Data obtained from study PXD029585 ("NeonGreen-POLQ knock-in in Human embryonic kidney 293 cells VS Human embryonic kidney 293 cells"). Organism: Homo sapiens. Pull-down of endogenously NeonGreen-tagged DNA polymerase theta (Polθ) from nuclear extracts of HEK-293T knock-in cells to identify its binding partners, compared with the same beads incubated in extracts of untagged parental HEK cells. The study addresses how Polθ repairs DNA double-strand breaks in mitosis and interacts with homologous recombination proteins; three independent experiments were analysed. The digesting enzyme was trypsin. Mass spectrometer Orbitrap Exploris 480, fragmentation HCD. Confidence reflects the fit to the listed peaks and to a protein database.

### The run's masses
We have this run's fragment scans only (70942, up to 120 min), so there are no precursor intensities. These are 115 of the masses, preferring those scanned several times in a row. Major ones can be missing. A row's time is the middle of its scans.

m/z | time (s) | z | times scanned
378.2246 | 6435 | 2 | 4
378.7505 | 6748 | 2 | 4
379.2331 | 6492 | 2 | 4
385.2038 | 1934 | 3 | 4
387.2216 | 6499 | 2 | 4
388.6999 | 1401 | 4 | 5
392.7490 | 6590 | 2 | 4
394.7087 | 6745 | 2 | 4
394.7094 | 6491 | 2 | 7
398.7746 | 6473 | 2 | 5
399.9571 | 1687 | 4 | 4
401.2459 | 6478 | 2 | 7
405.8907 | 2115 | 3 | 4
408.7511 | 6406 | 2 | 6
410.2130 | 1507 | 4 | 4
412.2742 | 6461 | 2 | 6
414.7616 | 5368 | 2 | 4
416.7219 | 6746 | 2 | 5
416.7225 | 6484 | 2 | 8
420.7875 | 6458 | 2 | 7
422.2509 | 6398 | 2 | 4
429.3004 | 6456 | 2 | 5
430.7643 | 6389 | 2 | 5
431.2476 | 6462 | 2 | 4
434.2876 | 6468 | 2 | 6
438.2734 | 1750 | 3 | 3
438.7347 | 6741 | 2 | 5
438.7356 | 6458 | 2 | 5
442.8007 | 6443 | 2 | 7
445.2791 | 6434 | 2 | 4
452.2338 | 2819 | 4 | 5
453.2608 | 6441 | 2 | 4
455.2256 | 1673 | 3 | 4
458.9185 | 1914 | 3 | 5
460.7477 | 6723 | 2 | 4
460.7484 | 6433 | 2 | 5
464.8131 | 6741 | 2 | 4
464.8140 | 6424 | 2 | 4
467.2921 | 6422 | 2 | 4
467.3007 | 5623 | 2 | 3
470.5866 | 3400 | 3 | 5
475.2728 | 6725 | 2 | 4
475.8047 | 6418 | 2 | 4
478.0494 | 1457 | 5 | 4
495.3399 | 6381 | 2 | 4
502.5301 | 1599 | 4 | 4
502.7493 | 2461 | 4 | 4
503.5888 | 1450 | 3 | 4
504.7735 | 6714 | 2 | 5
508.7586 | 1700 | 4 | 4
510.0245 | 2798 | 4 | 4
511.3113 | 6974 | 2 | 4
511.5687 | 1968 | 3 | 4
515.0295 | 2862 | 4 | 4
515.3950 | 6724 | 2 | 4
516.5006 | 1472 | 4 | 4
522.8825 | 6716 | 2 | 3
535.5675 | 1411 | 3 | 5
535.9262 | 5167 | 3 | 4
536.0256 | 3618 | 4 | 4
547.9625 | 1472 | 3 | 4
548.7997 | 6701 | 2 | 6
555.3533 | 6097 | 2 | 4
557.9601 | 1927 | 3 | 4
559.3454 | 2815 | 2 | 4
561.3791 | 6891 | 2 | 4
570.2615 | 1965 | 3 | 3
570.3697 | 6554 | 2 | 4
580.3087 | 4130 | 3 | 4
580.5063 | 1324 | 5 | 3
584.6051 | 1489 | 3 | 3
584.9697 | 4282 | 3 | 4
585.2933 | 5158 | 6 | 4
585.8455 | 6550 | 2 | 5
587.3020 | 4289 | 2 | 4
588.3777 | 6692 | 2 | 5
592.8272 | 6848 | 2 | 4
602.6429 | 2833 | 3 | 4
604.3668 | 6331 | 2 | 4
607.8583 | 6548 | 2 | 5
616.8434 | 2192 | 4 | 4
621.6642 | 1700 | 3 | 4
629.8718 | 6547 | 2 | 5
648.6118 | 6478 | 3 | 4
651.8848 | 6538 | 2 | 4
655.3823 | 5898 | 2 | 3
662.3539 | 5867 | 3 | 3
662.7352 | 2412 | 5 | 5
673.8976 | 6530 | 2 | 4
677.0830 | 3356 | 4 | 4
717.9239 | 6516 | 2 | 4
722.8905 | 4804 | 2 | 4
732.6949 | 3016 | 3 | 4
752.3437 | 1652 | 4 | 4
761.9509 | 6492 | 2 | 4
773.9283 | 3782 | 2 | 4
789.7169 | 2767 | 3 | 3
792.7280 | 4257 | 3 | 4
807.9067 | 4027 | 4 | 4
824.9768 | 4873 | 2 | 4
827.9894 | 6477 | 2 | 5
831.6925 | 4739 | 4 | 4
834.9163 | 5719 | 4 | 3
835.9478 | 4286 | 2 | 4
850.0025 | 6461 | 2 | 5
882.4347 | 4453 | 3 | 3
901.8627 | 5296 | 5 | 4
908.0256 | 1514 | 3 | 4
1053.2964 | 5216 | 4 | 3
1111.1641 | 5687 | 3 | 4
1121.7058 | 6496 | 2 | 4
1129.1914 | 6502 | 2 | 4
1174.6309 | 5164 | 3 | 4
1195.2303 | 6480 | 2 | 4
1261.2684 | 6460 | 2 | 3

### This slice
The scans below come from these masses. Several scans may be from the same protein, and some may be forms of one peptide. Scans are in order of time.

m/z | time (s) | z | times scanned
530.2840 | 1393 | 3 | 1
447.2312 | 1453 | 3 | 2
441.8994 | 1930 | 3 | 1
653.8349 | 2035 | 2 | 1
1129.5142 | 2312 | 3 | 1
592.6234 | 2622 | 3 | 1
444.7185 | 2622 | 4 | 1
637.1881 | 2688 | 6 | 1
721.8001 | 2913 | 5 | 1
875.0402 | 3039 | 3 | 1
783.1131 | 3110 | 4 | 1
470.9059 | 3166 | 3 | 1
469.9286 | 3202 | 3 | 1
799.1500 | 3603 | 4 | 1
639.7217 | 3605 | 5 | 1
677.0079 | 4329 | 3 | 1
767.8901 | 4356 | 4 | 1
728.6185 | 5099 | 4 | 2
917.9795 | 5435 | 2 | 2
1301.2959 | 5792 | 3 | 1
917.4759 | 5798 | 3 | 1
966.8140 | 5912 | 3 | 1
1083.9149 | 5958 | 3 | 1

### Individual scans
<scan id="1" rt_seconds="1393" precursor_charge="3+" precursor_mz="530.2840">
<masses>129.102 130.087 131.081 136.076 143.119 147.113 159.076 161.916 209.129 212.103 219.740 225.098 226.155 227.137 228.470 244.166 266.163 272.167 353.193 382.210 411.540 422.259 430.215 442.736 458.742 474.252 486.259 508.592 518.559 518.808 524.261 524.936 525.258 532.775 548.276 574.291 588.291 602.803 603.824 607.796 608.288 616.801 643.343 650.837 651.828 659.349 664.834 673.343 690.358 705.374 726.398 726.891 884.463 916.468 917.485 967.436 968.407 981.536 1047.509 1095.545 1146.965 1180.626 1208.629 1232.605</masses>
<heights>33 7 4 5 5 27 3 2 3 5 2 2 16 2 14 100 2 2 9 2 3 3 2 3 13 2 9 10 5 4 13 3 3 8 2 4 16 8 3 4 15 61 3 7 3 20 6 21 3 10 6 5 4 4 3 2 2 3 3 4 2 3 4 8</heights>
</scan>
Ion assignments: 147.113 y(1)+ +K, 244.166 y(2)+ +P, 884.463 y(8)+, 442.736 y(8)++, 726.398 y(13)++, 266.163 b(2)+ +HK, 422.259 b(3)+ +R, 705.374 b(6)+ +PGE, 353.193 b(6)++, 916.468 b(8)+ +PN, 458.742 b(8)++, 1047.509 b(9)+ +M, 524.261 b(9)++, 588.291 b(10)++ +Q, 1232.605 b(11)+ +G, 616.801 b(11)++, 673.343 b(12)++ +I, 129.102 y(1)-H2O+, 130.087 y(1)-NH3+, 226.155 y(2)-H2O+, 227.137 y(2)-NH3+, 607.796 b(11)-H2O++, 608.288 b(11)-NH3++, 664.834 b(12)-NH3++, 212.103 PN internal, 430.215 MQGI internal
First choice: HKRPGEPNMQGIPK
ID confidence: 0.99
Also possible: none
From: Integrator complex subunit 6 (INTS6, Q9UL03)

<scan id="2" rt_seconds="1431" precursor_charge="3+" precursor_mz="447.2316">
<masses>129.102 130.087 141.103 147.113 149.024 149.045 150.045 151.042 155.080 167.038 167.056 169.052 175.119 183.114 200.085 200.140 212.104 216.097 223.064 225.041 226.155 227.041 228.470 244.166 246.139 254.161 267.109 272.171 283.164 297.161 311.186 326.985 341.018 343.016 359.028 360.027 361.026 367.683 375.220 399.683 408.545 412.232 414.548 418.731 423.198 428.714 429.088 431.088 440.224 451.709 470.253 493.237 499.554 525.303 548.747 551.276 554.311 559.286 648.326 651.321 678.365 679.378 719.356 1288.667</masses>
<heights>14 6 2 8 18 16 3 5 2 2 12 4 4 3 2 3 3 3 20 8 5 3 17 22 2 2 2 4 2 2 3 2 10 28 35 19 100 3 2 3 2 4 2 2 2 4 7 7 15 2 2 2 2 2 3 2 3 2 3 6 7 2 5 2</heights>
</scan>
Compared with scan 1, the neutral mass is about 249.16 Da lighter. Shared peaks include scan 1's y(1)+ and y(2)+. Shifted by that mass, divided by the ion's charge: that scan's b(9)++ to 399.683 (b(7)++ here).
Ion assignments: 147.113 y(1)+ +K, 244.166 y(2)+ +P, 254.161 b(2)+ +RP, 311.186 b(3)+ +G, 440.224 b(4)+ +E, 651.321 b(6)+ +PN, 399.683 b(7)++ +M[+15.9949], 129.102 y(1)-H2O+, 130.087 y(1)-NH3+, 226.155 y(2)-H2O+, 525.303 y(5)-NH3+, 423.198 b(4)-NH3+, 212.104 b(4)-NH3++, 412.232 a(4)+
First choice: RPGEPNM[+15.9949]QGIPK
ID confidence: 0.90
Also possible: none
From: Integrator complex subunit 6 (INTS6, Q9UL03)

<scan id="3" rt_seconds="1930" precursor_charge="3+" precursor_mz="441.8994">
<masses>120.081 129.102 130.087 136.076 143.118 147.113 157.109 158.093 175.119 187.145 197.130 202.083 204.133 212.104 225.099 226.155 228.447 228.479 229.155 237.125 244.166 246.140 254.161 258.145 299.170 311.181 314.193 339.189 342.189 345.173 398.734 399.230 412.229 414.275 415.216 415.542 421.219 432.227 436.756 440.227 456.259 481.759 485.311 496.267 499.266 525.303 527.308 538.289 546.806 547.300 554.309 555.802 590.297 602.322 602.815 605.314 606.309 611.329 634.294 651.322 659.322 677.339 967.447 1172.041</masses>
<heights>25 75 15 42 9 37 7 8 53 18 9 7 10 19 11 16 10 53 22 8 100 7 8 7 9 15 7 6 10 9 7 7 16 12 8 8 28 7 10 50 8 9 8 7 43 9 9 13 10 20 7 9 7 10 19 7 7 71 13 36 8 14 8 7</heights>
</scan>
Against scan 2, this peptide measures about 16.00 Da lighter. Shared peaks include that scan's b(2)+, b(3)+, b(4)+, b(6)+, y(1)+ and y(2)+.
Ion assignments: 147.113 y(1)+ +K, 244.166 y(2)+ +P, 414.275 y(4)+ +GI, 254.161 b(2)+ +RP, 311.181 b(3)+ +G, 440.227 b(4)+ +E, 651.322 b(6)+ +PN, 967.447 b(9)+ +MQG, 129.102 y(1)-H2O+, 130.087 y(1)-NH3+, 226.155 y(2)-H2O+, 525.303 y(5)-NH3+, 212.104 b(4)-NH3++, 634.294 b(6)-NH3+, 412.229 a(4)+, 299.170 QGI internal
First choice: RPGEPNMQGIPK
ID confidence: 0.99
Also possible: none
From: Integrator complex subunit 6 (INTS6, Q9UL03)

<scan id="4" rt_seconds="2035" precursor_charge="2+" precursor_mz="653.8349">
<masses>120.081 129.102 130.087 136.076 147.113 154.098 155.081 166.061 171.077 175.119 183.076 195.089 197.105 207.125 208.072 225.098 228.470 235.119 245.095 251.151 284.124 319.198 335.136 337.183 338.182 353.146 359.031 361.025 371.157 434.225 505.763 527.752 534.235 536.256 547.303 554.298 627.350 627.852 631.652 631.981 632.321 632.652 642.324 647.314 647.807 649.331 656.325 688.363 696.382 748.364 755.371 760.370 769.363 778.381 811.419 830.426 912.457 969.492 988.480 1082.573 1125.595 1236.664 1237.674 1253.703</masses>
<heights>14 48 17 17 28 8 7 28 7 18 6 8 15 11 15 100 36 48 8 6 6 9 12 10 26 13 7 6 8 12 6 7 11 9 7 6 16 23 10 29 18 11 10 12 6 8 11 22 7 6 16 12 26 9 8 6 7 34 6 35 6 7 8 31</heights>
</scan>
Ion assignments: 147.113 y(1)+ +K, 319.198 y(3)+ +TA, 434.225 y(4)+ +D, 547.303 y(5)+ +L, 811.419 y(7)+ +TY, 969.492 y(9)+ +GT, 1082.573 y(10)+ +L, 225.098 b(2)+ +SH, 338.182 b(3)+ +L, 760.370 b(7)+, 988.480 b(9)+ +LD, 129.102 y(1)-H2O+, 130.087 y(1)-NH3+, 536.256 b(10)-H2O++, 197.105 a(2)+, 136.076 imm. Y
First choice: SHLGTTYLDTAK
ID confidence: 0.99
Also possible: none
From: Integrator complex subunit 6 (INTS6, Q9UL03)

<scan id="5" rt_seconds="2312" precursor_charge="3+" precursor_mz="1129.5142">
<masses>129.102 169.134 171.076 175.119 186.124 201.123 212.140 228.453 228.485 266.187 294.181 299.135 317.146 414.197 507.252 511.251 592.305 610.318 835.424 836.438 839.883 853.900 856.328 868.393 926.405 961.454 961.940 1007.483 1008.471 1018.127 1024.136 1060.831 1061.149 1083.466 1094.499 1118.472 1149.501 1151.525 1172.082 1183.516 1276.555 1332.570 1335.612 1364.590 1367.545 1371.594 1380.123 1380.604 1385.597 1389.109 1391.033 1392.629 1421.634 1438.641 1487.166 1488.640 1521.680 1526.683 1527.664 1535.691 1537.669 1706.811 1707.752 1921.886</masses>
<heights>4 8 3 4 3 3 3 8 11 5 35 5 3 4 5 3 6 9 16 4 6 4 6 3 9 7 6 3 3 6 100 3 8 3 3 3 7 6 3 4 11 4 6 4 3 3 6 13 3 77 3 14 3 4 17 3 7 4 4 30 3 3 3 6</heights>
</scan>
Ion assignments: 175.119 y(1)+ +R, 507.252 y(5)+, 1007.483 y(10)+, 1094.499 y(11)+ +S, 1151.525 y(12)+ +G, 1335.612 y(14)+ +PS, 1392.629 y(15)+ +G, 1521.680 y(16)+ +E, 1706.811 y(18)+ +GK, 853.900 y(18)++, 1921.886 y(20)+ +SQ, 961.454 y(20)++, 1083.466 y(22)++ +ED, 1183.516 y(24)++ +AE, 1389.109 y(28)++, 1438.641 y(29)++ +V, 1487.166 y(30)++ +P, 1535.691 y(31)++ +P, 1024.136 y(31)+++, 317.146 b(3)+ +TSQ, 414.197 b(4)+ +P, 511.251 b(5)+ +P, 610.318 b(6)+ +V, 835.424 b(8)+ +PQ, 1276.555 b(26)++, 1380.604 y(28)-NH3++, 1526.683 y(31)-H2O++, 171.076 b(2)-H2O+, 299.135 b(3)-H2O+, 592.305 b(6)-H2O+, 186.124 GK internal, 201.123 LS internal, 294.181 PPV internal
First choice: TSQPPVPQGEAEEDSQGKEGPSGSGDSQLSASSR
ID confidence: 0.99
Also possible: none
From: General transcription factor 3C polypeptide 1 (GTF3C1, Q12789)

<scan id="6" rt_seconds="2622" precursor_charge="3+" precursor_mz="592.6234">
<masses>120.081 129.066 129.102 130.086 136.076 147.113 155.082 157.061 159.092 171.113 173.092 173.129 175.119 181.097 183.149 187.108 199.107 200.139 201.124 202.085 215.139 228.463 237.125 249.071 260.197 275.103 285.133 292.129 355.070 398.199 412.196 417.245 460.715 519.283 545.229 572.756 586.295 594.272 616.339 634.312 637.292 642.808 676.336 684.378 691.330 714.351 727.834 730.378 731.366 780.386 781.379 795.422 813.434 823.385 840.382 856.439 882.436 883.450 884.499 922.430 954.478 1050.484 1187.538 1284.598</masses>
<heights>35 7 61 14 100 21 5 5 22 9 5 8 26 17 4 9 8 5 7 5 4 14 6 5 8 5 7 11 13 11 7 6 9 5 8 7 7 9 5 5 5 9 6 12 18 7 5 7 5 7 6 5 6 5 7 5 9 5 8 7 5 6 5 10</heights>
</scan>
Ion assignments: 147.113 y(1)+ +K, 260.197 y(2)+ +L, 882.436 y(7)+, 731.366 y(12)++, 129.066 b(2)+ +AG, 823.385 b(7)+, 412.196 b(7)++, 637.292 b(11)++, 129.102 y(1)-H2O+, 130.086 y(1)-NH3+, 120.081 imm. F, 159.092 imm. W
First choice: AGWKENHATFMNELK
ID confidence: 0.99
Also possible: none
From: Integrator complex subunit 6 (INTS6, Q9UL03)
Likely also present: YQTPPHQNFEDLER, charge 3, m/z 591.94; its peaks: 175.119 y(1)+, 292.129 b(2)+, 417.245 y(3)+, 922.430 y(7)+, 1050.484 y(8)+, 1187.538 y(9)+, 1284.598 y(10)+

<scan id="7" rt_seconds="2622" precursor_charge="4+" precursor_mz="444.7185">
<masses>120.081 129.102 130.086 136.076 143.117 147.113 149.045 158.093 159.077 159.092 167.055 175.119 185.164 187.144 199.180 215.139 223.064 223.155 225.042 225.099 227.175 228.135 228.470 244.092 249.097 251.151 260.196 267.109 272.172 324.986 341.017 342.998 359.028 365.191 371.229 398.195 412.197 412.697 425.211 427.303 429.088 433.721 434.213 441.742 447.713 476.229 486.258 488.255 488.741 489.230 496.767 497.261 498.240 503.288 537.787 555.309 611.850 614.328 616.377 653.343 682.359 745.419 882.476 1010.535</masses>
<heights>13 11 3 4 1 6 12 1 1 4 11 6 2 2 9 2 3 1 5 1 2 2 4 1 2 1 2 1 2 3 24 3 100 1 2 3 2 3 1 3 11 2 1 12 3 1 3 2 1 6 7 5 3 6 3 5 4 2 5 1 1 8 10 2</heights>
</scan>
The same neutral mass as scan 6, at another charge and at about the same time. Shared peaks include scan 6's b(7)++, y(1)+ and y(2)+.
Ion assignments: 147.113 y(1)+ +K, 260.196 y(2)+ +L, 503.288 y(4)+ +NE, 412.197 b(7)++, 447.713 b(8)++ +A, 498.240 b(9)++ +T, 129.102 y(1)-H2O+, 130.086 y(1)-NH3+, 371.229 y(3)-H2O+, 486.258 y(4)-NH3+, 489.230 b(9)-H2O++, 120.081 imm. F, 159.092 imm. W
First choice: AGWKENHATFMNELK
ID confidence: 0.90
Also possible: none
From: Integrator complex subunit 6 (INTS6, Q9UL03)

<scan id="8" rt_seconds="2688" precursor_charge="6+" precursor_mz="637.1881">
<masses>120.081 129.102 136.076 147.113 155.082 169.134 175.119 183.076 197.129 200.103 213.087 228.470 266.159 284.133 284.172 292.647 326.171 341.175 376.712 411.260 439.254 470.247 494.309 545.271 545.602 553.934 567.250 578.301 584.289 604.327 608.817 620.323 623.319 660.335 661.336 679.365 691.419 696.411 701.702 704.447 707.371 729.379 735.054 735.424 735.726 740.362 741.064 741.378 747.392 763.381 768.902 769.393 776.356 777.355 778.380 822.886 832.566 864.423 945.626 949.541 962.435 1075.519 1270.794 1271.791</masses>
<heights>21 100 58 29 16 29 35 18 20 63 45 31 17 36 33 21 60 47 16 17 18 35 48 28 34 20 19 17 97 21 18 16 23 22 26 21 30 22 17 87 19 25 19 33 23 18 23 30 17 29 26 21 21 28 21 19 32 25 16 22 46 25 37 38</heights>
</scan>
Ion assignments: 147.113 y(1)+ +K, 284.172 y(2)+ +H, 494.309 y(4)+ +PL, 704.447 y(6)+ +PL, 945.626 y(8)+ +IK, 1270.794 y(11)+ +PDL, 470.247 b(4)+, 584.289 b(5)+ +N, 292.647 b(5)++, 341.175 b(6)++ +P, 679.365 b(12)++, 707.371 b(21)+++, 741.064 b(22)+++ +T, 129.102 y(1)-H2O+, 266.159 y(2)-H2O+, 691.419 y(12)-NH3++, 284.133 b(5)-NH3++, 763.381 b(7)-NH3+, 326.171 PDL internal, 439.254 PDLI internal, 1271.791 y(11)+ M+1
First choice: GRQQNPVVNNHIGGKGPPAPTTQAQPDLIKPLPLHK
ID confidence: 0.90
Also possible: none
From: Integrator complex subunit 6 (INTS6, Q9UL03)

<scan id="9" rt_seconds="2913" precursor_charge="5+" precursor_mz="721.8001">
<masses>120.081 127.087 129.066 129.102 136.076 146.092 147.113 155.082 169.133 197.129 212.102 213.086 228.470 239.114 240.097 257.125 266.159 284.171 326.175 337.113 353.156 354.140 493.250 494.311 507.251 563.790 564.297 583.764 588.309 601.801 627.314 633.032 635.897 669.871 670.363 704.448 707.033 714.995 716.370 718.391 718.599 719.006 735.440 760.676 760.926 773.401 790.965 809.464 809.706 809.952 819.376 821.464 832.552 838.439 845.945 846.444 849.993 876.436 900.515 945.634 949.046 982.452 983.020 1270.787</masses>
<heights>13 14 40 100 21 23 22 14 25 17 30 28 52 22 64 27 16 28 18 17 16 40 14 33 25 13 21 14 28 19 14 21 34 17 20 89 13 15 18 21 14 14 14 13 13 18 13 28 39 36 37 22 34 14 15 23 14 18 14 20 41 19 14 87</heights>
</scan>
Compared with scan 8, this peptide measures about 213.12 Da lighter. The peaks in common include that scan's y(1)+, y(2)+, y(4)+, y(6)+, y(8)+ and y(11)+. Shifted by that mass: that scan's b(4)+ to 257.125 (b(2)+ here).
Ion assignments: 147.113 y(1)+ +K, 284.171 y(2)+ +H, 494.311 y(4)+ +PL, 704.448 y(6)+ +PL, 832.552 y(7)+ +K, 945.634 y(8)+ +I, 1270.787 y(11)+ +PDL, 635.897 y(11)++, 735.440 y(13)++ +AQ, 849.993 y(15)++ +TQ, 900.515 y(16)++ +T, 949.046 y(17)++ +P, 633.032 y(17)+++, 257.125 b(2)+ +QQ, 129.102 y(1)-H2O+, 266.159 y(2)-H2O+, 790.965 y(14)-NH3++, 239.114 b(2)-H2O+, 240.097 b(2)-NH3+, 353.156 b(3)-H2O+, 354.140 b(3)-NH3+, 876.436 b(8)-H2O+, 507.251 b(9)-H2O++, 563.790 b(10)-H2O++, 845.945 b(17)-H2O++, 846.444 b(17)-NH3++, 718.391 precursor-NH3^5, 127.087 GP-CO internal, 155.082 GP internal, 169.133 PV-CO internal, 197.129 PV internal, 212.102 NP internal, 213.086 PD internal
First choice: QQNPVVNNHIGGKGPPAPTTQAQPDLIKPLPLHK
ID confidence: 0.90
Also possible: none
From: Integrator complex subunit 6 (INTS6, Q9UL03)

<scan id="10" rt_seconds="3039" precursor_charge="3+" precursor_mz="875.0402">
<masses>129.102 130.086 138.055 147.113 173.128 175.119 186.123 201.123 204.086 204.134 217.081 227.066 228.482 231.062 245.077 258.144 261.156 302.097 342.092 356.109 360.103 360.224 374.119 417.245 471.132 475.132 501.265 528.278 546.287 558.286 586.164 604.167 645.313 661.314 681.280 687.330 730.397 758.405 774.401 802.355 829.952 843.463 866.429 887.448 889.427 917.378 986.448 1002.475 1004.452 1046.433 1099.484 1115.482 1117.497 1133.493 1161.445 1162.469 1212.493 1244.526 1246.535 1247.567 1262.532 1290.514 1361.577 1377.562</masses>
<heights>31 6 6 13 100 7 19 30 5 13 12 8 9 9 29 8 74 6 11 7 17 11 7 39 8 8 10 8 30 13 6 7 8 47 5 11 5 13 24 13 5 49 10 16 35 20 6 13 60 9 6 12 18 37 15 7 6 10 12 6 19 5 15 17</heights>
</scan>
Ion assignments: 147.113 y(1)+ +K, 204.134 y(2)+ +G, 261.156 y(3)+ +G, 360.224 y(4)+ +V, 417.245 y(5)+ +G, 546.287 y(6)+ +E, 661.314 y(7)+ +D, 774.401 y(8)+ +L, 889.427 y(9)+ +D, 1004.452 y(10)+ +D, 1133.493 y(11)+ +E, 1262.532 y(12)+ +E, 1377.562 y(13)+ +D, 201.123 b(2)+ +SL, 258.144 b(3)+ +G, 501.265 b(5)+ +KD, 558.286 b(6)+ +G, 645.313 b(7)+ +S, 758.405 b(8)+ +L, 887.448 b(9)+ +E, 1002.475 b(10)+ +D, 1117.497 b(11)+ +D, 1246.535 b(12)+ +E, 1361.577 b(13)+ +D, 681.280 b(13)++, 129.102 y(1)-H2O+, 130.086 y(1)-NH3+, 186.123 y(2)-H2O+, 528.278 y(6)-H2O+, 986.448 y(10)-H2O+, 1115.482 y(11)-H2O+, 1244.526 y(12)-H2O+, 1099.484 b(11)-H2O+, 173.128 a(2)+, 217.081 ED-CO internal, 227.066 ED-H2O internal, 231.062 DD internal, 245.077 ED internal, 302.097 DEG internal, 342.092 EDD-H2O internal, 356.109 EDE-H2O internal, 360.103 EDD internal, 374.119 EDE internal, 475.132 DDED internal
First choice: SLGKDGSLEDDEDEEDDLDEGVGGK
ID confidence: 0.99
Also possible: none
From: General transcription factor 3C polypeptide 1 (GTF3C1, Q12789)

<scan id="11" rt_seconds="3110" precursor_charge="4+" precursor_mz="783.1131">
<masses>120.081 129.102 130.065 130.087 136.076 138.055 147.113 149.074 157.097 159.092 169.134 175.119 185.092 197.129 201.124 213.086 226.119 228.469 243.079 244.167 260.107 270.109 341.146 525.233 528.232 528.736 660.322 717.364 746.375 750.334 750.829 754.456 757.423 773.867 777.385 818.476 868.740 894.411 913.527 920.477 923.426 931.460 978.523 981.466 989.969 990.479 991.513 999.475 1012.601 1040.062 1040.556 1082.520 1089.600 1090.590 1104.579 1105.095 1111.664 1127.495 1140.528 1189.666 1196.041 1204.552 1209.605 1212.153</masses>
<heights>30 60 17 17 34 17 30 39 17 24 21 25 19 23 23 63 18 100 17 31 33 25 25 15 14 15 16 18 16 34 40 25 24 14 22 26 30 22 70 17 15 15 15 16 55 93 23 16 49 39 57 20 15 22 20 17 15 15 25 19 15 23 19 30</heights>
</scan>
Ion assignments: 147.113 y(1)+ +K, 894.411 y(7)+, 989.969 y(17)++, 660.322 y(17)+++, 1082.520 y(19)++ +GQ, 1204.552 y(21)++ +ED, 868.740 y(23)+++ +PV, 226.119 b(3)+ +AGP, 341.146 b(4)+ +D, 525.233 b(6)+ +PS, 129.102 y(1)-H2O+, 130.087 y(1)-NH3+, 981.466 y(17)-NH3++, 1196.041 y(21)-NH3++, 270.109 GPD internal, 120.081 imm. F, 159.092 imm. W, 990.479 y(17)++ M+1
First choice: AGPDPSPVEDGQPDISRPFGSQPWHSCHK picked at isotope +1
ID confidence: 0.90
Also possible: none
From: Integrator complex subunit 6 (INTS6, Q9UL03)

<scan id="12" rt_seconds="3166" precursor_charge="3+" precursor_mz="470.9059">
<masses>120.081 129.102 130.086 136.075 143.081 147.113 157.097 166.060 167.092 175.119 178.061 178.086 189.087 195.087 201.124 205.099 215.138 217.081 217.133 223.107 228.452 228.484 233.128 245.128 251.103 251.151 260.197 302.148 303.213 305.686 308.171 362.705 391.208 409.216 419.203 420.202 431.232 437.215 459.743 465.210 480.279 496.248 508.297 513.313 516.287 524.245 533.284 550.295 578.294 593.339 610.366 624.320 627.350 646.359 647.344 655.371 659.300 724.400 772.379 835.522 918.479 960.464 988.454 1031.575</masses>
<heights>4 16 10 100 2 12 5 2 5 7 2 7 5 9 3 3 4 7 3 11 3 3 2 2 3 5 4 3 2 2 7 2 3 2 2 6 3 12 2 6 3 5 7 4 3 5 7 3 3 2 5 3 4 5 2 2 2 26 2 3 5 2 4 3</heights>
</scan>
Ion assignments: 147.113 y(1)+ +K, 260.197 y(2)+ +L, 480.279 y(4)+ +GY, 627.350 y(5)+ +F, 724.400 y(6)+ +P, 362.705 y(6)++, 431.232 y(7)++ +H, 918.479 y(8)+ +G, 459.743 y(8)++, 1031.575 y(9)+ +L, 516.287 y(9)++, 624.320 y(11)++ +SE, 251.103 b(2)+ +YS, 988.454 b(9)+, 129.102 y(1)-H2O+, 130.086 y(1)-NH3+, 223.107 a(2)+, 167.092 GH-CO internal, 189.087 SE-CO internal, 195.087 GH internal, 217.081 SE internal, 217.133 PF-CO internal, 245.128 PF internal, 302.148 PFG internal, 308.171 LGH internal, 437.215 ELGH internal, 465.210 PFGY internal, 578.294 PFGYL internal, 120.081 imm. F, 136.075 imm. Y
First choice: YSELGHPFGYLK
ID confidence: 0.99
Also possible: none
From: Integrator complex subunit 6 (INTS6, Q9UL03)

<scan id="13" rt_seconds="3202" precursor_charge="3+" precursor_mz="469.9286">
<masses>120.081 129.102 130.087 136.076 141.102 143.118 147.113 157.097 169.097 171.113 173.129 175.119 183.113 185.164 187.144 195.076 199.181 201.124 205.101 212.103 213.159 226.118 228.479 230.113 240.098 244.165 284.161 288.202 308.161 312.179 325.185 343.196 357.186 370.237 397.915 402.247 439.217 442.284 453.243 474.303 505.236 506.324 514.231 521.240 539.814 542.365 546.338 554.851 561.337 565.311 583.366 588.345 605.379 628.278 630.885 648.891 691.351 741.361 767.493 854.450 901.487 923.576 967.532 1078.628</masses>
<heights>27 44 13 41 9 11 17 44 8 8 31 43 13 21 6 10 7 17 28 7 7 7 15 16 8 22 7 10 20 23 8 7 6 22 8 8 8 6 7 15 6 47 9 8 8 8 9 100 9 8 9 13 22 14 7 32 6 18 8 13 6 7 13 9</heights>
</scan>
Ion assignments: 147.113 y(1)+ +K, 542.365 y(5)+, 1078.628 y(9)+, 539.814 y(9)++, 588.345 y(10)++ +P, 129.102 y(1)-H2O+, 130.087 y(1)-NH3+, 205.101 a(2)+, 136.076 imm. Y
First choice: TMPPYYLGPLKK
ID confidence: 0.90
Also possible: none
From: Integrator complex subunit 6 (INTS6, Q9UL03)
Likely also present: VLTQLLLNSDHR, charge 3, m/z 470.27; its peaks: 175.119 y(1)+, 213.159 b(2)+, 312.179 y(2)+, 628.278 y(5)+, 741.361 y(6)+, 854.450 y(7)+, 967.532 y(8)+

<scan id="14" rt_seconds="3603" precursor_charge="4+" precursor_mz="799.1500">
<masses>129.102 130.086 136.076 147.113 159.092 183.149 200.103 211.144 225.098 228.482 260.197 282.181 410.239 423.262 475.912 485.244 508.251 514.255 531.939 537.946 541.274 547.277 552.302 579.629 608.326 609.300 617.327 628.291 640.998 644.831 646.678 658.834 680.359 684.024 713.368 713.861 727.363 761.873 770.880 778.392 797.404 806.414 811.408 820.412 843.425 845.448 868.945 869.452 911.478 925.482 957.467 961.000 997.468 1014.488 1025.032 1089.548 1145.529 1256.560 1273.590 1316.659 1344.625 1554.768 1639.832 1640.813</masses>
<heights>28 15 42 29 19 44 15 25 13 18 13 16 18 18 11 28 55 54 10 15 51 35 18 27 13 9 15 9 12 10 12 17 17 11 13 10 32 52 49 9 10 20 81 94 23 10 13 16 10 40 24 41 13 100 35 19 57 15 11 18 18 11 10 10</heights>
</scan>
Ion assignments: 147.113 y(1)+ +K, 260.197 y(2)+ +L, 423.262 y(3)+ +Y, 552.302 y(4)+ +E, 680.359 y(5)+ +Q, 843.425 y(6)+ +Y, 957.467 y(7)+ +N, 1014.488 y(8)+ +G, 1145.529 y(9)+ +M, 1273.590 y(10)+ +Q, 1344.625 y(11)+ +A, 1554.768 y(13)+ +PI, 609.300 b(10)++, 1316.659 b(11)+ +V, 658.834 b(11)++, 727.363 b(12)++ +H, 485.244 b(12)+++, 770.880 b(13)++ +S, 514.255 b(13)+++, 1639.832 b(14)+ +V, 820.412 b(14)++, 547.277 b(14)+++, 868.945 b(15)++ +P, 579.629 b(15)+++, 925.482 b(16)++ +I, 617.327 b(16)+++, 961.000 b(17)++ +A, 640.998 b(17)+++, 1025.032 b(18)++ +Q, 129.102 y(1)-H2O+, 130.086 y(1)-NH3+, 997.468 y(8)-NH3+, 1256.560 y(10)-NH3+, 628.291 y(10)-H2O++, 761.873 b(13)-H2O++, 811.408 b(14)-H2O++, 183.149 PI-CO internal, 200.103 AQ internal, 211.144 PI internal, 225.098 HS internal, 282.181 PIA internal, 410.239 PIAQ internal, 136.076 imm. Y, 869.452 b(15)++ M+1
First choice: RFLKGQDEDQVHSVPIAQMGNYQEYLK
ID confidence: 0.99
Also possible: none
From: Integrator complex subunit 6 (INTS6, Q9UL03)

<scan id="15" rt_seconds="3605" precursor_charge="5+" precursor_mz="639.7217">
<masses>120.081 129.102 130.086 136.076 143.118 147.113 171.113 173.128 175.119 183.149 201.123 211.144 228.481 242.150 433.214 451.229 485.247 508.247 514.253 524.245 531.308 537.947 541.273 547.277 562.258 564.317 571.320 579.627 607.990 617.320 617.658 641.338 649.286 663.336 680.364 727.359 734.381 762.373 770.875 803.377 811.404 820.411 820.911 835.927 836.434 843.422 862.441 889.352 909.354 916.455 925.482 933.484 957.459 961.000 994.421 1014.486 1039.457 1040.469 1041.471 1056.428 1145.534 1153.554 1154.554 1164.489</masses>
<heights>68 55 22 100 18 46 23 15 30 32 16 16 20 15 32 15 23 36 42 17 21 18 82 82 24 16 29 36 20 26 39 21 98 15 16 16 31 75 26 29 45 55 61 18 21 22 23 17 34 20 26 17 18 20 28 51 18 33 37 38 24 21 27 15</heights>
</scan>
Ion assignments: 147.113 y(1)+ +K, 680.364 y(5)+, 843.422 y(6)+ +Y, 957.459 y(7)+ +N, 1014.486 y(8)+ +G, 1145.534 y(9)+ +M, 727.359 b(12)++, 485.247 b(12)+++, 770.875 b(13)++ +S, 514.253 b(13)+++, 820.411 b(14)++ +V, 547.277 b(14)+++, 579.627 b(15)+++ +P, 925.482 b(16)++ +I, 617.320 b(16)+++, 961.000 b(17)++ +A, 129.102 y(1)-H2O+, 130.086 y(1)-NH3+, 663.336 y(5)-NH3+, 762.373 b(13)-NH3++, 811.404 b(14)-H2O++, 183.149 PI-CO internal, 211.144 PI internal, 120.081 imm. F, 136.076 imm. Y, 617.658 b(16)+++ M+1, 820.911 b(14)++ M+1
First choice: RFLKGQDEDQVHSVPIAQMGNYQEYLK picked at isotope +1
ID confidence: 0.90
Also possible: none
From: Integrator complex subunit 6 (INTS6, Q9UL03)

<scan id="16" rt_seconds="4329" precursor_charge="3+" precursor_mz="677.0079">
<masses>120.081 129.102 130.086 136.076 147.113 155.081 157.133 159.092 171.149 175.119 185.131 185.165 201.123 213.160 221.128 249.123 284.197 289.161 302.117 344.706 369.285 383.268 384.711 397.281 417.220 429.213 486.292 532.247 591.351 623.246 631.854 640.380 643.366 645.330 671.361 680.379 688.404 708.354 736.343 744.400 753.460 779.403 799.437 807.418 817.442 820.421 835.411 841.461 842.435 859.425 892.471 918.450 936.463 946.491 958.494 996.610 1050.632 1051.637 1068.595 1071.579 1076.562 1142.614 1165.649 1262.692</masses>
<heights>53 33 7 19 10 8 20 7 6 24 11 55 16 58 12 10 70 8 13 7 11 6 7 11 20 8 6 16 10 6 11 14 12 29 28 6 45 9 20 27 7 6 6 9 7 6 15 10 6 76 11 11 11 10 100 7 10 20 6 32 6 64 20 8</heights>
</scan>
Ion assignments: 147.113 y(1)+ +K, 591.351 y(5)+, 688.404 y(6)+ +P, 344.706 y(6)++, 817.442 y(7)+ +E, 946.491 y(8)+ +E, 736.343 b(6)+, 835.411 b(7)+ +V, 936.463 b(8)+ +T, 129.102 y(1)-H2O+, 130.086 y(1)-NH3+, 799.437 y(7)-H2O+, 918.450 b(8)-H2O+, 708.354 a(6)+, 807.418 a(7)+, 120.081 imm. F, 136.076 imm. Y
First choice: GDRYMLVTFEEPPYAIK
ID confidence: 0.99
Also possible: none
From: Integrator complex subunit 6 (INTS6, Q9UL03)
Likely also present: LVAIVDVIDQNR, charge 2, m/z 677.89; its peaks: 175.119 y(1)+, 213.160 b(2)+, 284.197 b(3)+, 289.161 y(2)+, 397.281 b(4)+, 417.220 y(3)+, 532.247 y(4)+, 645.330 y(5)+, 744.400 y(6)+, 859.425 y(7)+, 958.494 y(8)+, 1071.579 y(9)+, 1142.614 y(10)+

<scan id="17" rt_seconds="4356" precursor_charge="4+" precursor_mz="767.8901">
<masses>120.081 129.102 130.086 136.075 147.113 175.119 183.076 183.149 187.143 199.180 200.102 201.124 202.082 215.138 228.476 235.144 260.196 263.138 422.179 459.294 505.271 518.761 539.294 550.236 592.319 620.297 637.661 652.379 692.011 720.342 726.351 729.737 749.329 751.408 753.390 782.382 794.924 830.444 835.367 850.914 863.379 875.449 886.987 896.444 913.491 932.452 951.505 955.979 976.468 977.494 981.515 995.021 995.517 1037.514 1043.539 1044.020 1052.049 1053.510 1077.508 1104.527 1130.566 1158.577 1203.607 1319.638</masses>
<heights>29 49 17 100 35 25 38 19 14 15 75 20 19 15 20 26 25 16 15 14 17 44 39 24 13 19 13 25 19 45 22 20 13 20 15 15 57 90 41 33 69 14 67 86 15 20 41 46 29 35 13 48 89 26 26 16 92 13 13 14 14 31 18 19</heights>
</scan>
Ion assignments: 175.119 y(1)+ +R, 422.179 y(4)+ +GSC, 550.236 y(5)+ +Q, 720.342 y(7)+ +GI, 835.367 y(8)+ +D, 1077.508 y(10)+ +NK, 1319.638 y(12)+ +LE, 782.382 y(14)++ +MI, 850.914 y(15)++ +H, 955.979 y(17)++ +PI, 637.661 y(17)+++, 1037.514 y(18)++ +Y, 692.011 y(18)+++, 539.294 b(5)+, 652.379 b(6)+ +L, 896.444 b(8)+ +ED, 995.517 b(9)+ +V, 1158.577 b(10)+ +Y, 753.390 b(13)++ +PIH, 875.449 b(15)++ +MI, 1203.607 b(21)++, 977.494 b(9)-H2O+, 136.075 imm. Y
First choice: RDPVALEDVYPIHMILENKDGIQGSCR
ID confidence: 0.99
Also possible: none
From: General transcription factor 3C polypeptide 1 (GTF3C1, Q12789)

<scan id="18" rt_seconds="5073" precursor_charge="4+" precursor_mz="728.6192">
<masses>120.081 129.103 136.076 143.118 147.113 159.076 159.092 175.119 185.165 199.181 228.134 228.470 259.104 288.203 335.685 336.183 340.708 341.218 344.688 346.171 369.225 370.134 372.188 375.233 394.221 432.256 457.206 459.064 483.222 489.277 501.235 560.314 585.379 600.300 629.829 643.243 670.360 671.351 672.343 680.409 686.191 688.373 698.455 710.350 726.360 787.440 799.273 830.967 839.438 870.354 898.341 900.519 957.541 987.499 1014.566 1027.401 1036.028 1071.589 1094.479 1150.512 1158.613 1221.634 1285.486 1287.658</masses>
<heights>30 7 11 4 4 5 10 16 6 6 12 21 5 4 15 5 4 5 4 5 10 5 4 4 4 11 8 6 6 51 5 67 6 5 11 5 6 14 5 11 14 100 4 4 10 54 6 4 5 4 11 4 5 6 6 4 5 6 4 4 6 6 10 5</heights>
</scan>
Ion assignments: 175.119 y(1)+ +R, 369.225 y(3)+ +PP, 680.409 y(6)+ +PTL, 340.708 y(6)++, 1221.634 y(11)+, 159.076 b(2)+ +TG, 120.081 imm. F, 159.092 imm. W
First choice: TGVPIGHWPVPESFWPDQNSPTLPPR
ID confidence: 0.60
Also possible: none
From: Integrator complex subunit 6 (INTS6, Q9UL03), if the peptide is right

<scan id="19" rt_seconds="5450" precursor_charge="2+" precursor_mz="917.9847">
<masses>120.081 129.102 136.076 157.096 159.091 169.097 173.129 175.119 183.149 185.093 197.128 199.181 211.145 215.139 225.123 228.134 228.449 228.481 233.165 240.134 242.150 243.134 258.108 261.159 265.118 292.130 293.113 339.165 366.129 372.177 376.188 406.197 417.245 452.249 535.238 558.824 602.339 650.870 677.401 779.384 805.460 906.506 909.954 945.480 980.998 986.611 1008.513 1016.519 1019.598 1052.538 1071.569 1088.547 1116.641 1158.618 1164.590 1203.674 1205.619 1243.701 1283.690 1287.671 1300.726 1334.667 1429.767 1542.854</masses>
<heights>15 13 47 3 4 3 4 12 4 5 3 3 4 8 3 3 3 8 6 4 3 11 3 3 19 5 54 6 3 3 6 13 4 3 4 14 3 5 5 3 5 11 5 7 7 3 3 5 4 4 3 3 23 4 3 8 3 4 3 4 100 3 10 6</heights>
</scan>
Ion assignments: 175.119 y(1)+ +R, 417.245 y(3)+ +LE, 677.401 y(5)+ +FI, 805.460 y(6)+ +Q, 906.506 y(7)+ +T, 1019.598 y(8)+ +L, 1116.641 y(9)+ +P, 558.824 y(9)++, 1203.674 y(10)+ +S, 602.339 y(10)++, 1300.726 y(11)+ +P, 650.870 y(11)++, 1429.767 y(12)+ +E, 1542.854 y(13)+ +L, 293.113 b(2)+ +YE, 406.197 b(3)+ +L, 535.238 b(4)+ +E, 1283.690 y(11)-NH3+, 265.118 a(2)+, 157.096 PS-CO internal, 183.149 PL-CO internal, 185.093 PS internal, 197.128 LT-H2O internal, 211.145 PL internal, 215.139 LT internal, 225.123 EL-H2O internal, 233.165 FI-CO internal, 243.134 EL internal, 261.159 FI internal, 372.177 ELE internal, 120.081 imm. F, 136.076 imm. Y
First choice: YELEPSPLTQFILER
ID confidence: 0.99
Also possible: none
From: Integrator complex subunit 6 (INTS6, Q9UL03)

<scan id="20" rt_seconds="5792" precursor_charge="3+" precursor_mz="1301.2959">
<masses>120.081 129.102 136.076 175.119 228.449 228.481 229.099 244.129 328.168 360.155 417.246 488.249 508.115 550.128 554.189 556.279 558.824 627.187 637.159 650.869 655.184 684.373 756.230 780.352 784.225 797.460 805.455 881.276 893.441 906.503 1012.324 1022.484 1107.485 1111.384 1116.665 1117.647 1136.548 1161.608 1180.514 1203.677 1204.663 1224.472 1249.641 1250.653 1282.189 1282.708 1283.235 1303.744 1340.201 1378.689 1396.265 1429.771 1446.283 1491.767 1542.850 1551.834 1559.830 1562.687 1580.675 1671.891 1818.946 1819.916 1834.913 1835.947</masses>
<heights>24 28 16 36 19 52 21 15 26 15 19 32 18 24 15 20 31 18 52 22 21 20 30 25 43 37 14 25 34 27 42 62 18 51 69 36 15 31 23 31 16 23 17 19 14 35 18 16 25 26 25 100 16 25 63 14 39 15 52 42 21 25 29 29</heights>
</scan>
Compared with scan 19, the neutral mass is about 2066.91 Da heavier. The peaks in common include scan 19's y(3)+, y(6)+, y(7)+, y(9)++, y(10)+, y(11)++, y(12)+ and y(13)+.
Ion assignments: 175.119 y(1)+ +R, 417.246 y(3)+ +LE, 805.455 y(6)+ +QFI, 906.503 y(7)+ +T, 558.824 y(9)++ +PL, 1203.677 y(10)+ +S, 650.869 y(11)++ +P, 1429.771 y(12)+ +E, 1542.850 y(13)+ +L, 1671.891 y(14)+ +E, 1161.608 y(19)++, 1282.189 y(21)++ +KL, 1396.265 y(23)++ +ID, 554.189 b(5)+, 1012.324 b(9)+, 1111.384 b(10)+ +V, 1224.472 b(11)+ +I, 1580.675 b(14)+ +DKL, 1180.514 b(20)++, 1282.708 y(11)-H2O+, 1562.687 b(14)-H2O+, 1107.485 b(19)-NH3++, 244.129 DK internal, 360.155 PFD internal, 488.249 PFDK internal, 780.352 PFDKYE internal, 120.081 imm. F, 136.076 imm. Y
First choice: FSCTDCE[-18.0106]PM[+15.9949]VIDKLPFDKYELEPSPLTQFILER
ID confidence: 0.55
Also possible: FSCTD[-18.0106]CEPM[+15.9949]VIDKLPFDKYELEPSPLTQFILER, probability 0.10; FSCT[-18.0106]DCEPM[+15.9949]VIDKLPFDKYELEPSPLTQFILER, probability 0.10; FS[-18.0106]CTDCEPM[+15.9949]VIDKLPFDKYELEPSPLTQFILER, probability 0.10
From: Integrator complex subunit 6 (INTS6, Q9UL03)

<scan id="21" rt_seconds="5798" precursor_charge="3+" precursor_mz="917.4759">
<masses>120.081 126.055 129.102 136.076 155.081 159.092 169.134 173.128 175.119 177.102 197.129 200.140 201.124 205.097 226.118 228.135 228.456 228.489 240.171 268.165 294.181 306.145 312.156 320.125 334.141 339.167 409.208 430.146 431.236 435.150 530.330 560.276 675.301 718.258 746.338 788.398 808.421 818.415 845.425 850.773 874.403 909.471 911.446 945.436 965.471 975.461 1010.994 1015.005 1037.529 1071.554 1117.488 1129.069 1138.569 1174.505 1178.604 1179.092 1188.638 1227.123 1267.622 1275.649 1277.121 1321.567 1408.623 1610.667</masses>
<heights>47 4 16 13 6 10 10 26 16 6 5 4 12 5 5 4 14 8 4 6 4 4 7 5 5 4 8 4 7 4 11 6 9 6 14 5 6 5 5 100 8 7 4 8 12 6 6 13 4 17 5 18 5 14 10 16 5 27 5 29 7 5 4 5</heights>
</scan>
Ion assignments: 175.119 y(1)+ +R, 530.330 y(4)+ +LIE, 808.421 y(6)+ +YD, 909.471 y(7)+ +T, 1037.529 y(8)+ +Q, 1138.569 y(9)+ +T, 965.471 y(15)++, 1015.005 y(16)++ +V, 1071.554 y(17)++ +I, 1129.069 y(18)++ +D, 1178.604 y(19)++ +V, 1227.123 y(20)++ +P, 1275.649 y(21)++ +P, 850.773 y(21)+++, 201.124 b(2)+ +TV, 818.415 y(13)-H2O++, 173.128 a(2)+, 169.134 VP-CO internal, 197.129 VP internal, 294.181 VPP internal, 312.156 PVD internal, 409.208 PPVD internal, 120.081 imm. F, 136.076 imm. Y
First choice: TVPPVDIVFERDMLTQTYDLIER
ID confidence: 0.99
Also possible: none
From: General transcription factor 3C polypeptide 1 (GTF3C1, Q12789)

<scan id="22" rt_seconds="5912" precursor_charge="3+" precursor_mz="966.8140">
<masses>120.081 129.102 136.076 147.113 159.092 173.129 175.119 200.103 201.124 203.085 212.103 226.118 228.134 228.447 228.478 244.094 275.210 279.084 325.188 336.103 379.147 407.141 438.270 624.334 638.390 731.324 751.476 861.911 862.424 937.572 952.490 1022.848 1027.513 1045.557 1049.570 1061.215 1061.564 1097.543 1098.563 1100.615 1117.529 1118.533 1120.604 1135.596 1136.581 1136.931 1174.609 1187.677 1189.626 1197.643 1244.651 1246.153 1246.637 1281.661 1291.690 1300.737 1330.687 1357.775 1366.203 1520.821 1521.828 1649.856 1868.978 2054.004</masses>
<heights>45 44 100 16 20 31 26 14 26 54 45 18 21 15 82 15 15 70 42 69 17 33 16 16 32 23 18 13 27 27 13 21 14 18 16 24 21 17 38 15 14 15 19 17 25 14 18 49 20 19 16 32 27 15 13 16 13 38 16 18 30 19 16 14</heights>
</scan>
Ion assignments: 147.113 y(1)+ +K, 275.210 y(2)+ +K, 638.390 y(5)+ +SYL, 751.476 y(6)+ +I, 937.572 y(8)+ +SV, 1100.615 y(9)+ +Y, 1187.677 y(10)+ +S, 1300.737 y(11)+ +L, 1357.775 y(12)+ +G, 1520.821 y(13)+ +Y, 1649.856 y(14)+ +E, 2054.004 y(18)+, 1027.513 y(18)++, 1246.153 y(22)++, 1281.661 y(23)++ +A, 279.084 b(2)+ +MM[+15.9949], 336.103 b(3)+ +G, 407.141 b(4)+ +A, 731.324 b(7)+ +PNL, 129.102 y(1)-H2O+, 379.147 a(4)+, 226.118 GAP internal, 325.188 PNL internal, 438.270 PNLI internal, 624.334 PNLIAD internal, 136.076 imm. Y, 1521.828 y(13)+ M+1
First choice: MM[+15.9949]GAPNLIADSMEYGLSYSVISYLKK picked at isotope +1
ID confidence: 0.50
Also possible: M[+15.9949]MGAPNLIADSMEYGLSYSVISYLKK picked at isotope +1, probability 0.45
From: Integrator complex subunit 6 (INTS6, Q9UL03)

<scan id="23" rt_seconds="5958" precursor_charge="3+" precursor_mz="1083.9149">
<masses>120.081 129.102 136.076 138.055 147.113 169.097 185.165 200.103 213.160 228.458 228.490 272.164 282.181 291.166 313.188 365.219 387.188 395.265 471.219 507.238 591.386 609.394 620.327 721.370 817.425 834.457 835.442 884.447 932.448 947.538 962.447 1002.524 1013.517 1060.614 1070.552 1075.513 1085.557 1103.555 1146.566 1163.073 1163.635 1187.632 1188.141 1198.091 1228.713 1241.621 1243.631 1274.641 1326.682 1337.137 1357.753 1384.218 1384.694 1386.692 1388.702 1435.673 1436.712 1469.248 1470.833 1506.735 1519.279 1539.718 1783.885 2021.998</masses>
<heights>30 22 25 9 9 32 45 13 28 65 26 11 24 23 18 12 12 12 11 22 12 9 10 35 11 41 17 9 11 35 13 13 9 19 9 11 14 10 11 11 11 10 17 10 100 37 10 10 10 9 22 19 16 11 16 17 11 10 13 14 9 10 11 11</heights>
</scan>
Ion assignments: 147.113 y(1)+ +K, 291.166 y(3)+ +GS, 507.238 y(5)+ +TD, 620.327 y(6)+ +I, 721.370 y(7)+ +T, 834.457 y(8)+ +I, 947.538 y(9)+ +I, 1060.614 y(10)+ +I, 1228.713 y(12)+ +PA, 1357.753 y(13)+ +E, 1470.833 y(14)+ +L, 1187.632 y(22)++, 1519.279 y(28)++, 213.160 b(2)+ +LV, 1274.641 b(12)+, 1388.702 b(13)+ +N, 2021.998 b(18)+, 129.102 y(1)-H2O+, 817.425 y(8)-NH3+, 185.165 a(2)+, 169.097 PA internal, 282.181 PAI internal, 387.188 TGID internal, 395.265 PAII internal, 609.394 PAIIIT internal, 120.081 imm. F, 136.076 imm. Y, 1188.141 y(22)++ M+1
First choice: LVTGIDNYGQGRNPFFLEPAIIITITDGSK
ID confidence: 0.99
Also possible: none
From: Integrator complex subunit 6 (INTS6, Q9UL03)

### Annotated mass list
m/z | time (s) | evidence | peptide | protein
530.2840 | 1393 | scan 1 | HKRPGEPNMQGIPK | INTS6
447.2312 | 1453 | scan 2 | RPGEPNM[+15.9949]QGIPK | INTS6
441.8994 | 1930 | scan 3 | RPGEPNMQGIPK | INTS6
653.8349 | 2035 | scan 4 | SHLGTTYLDTAK | INTS6
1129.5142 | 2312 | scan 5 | TSQPPVPQGEAEEDSQGKEGPSGSGDSQLSASSR | GTF3C1
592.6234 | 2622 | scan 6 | AGWKENHATFMNELK | INTS6
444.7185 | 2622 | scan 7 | AGWKENHATFMNELK | INTS6
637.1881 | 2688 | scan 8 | GRQQNPVVNNHIGGKGPPAPTTQAQPDLIKPLPLHK | INTS6
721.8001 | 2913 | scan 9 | QQNPVVNNHIGGKGPPAPTTQAQPDLIKPLPLHK | INTS6
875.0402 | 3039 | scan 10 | SLGKDGSLEDDEDEEDDLDEGVGGK | GTF3C1
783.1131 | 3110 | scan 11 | AGPDPSPVEDGQPDISRPFGSQPWHSCHK picked at isotope +1 | INTS6
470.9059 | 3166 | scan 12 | YSELGHPFGYLK | INTS6
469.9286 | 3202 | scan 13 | TMPPYYLGPLKK | INTS6
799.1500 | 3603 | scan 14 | RFLKGQDEDQVHSVPIAQMGNYQEYLK | INTS6
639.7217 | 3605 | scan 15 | RFLKGQDEDQVHSVPIAQMGNYQEYLK picked at isotope +1 | INTS6
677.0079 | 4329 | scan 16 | GDRYMLVTFEEPPYAIK | INTS6
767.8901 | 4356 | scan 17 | RDPVALEDVYPIHMILENKDGIQGSCR | GTF3C1
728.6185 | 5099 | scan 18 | TGVPIGHWPVPESFWPDQNSPTLPPR (uncertain) | INTS6, if the peptide is right
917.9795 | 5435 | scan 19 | YELEPSPLTQFILER | INTS6
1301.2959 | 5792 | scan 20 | FSCTDCE[-18.0106]PM[+15.9949]VIDKLPFDKYELEPSPLTQFILER (site uncertain) | INTS6
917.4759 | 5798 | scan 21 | TVPPVDIVFERDMLTQTYDLIER | GTF3C1
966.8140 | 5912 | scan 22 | MM[+15.9949]GAPNLIADSMEYGLSYSVISYLKK picked at isotope +1 (site uncertain) | INTS6
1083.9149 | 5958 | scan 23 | LVTGIDNYGQGRNPFFLEPAIIITITDGSK | INTS6

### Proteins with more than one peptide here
- Scans 1, 2, 3, 4, 6, 7, 8, 9, 11, 12, 13, 14, 15, 16, 19, 20, 22 and 23: 15 peptides of Integrator complex subunit 6 (INTS6, Q9UL03). These scans cover residues 18-29, 47-78, 104-133, 238-266, 309-341, 358-369, 418-429, 433-458, 569-595, 642-655 and 666-701 of its 887 residues. Scan 18 may belong here too.
- Scans 5, 10, 17 and 21: 4 peptides of General transcription factor 3C polypeptide 1 (GTF3C1, Q12789). These scans cover residues 89-115, 356-378, 725-758 and 1605-1629 of its 2109 residues.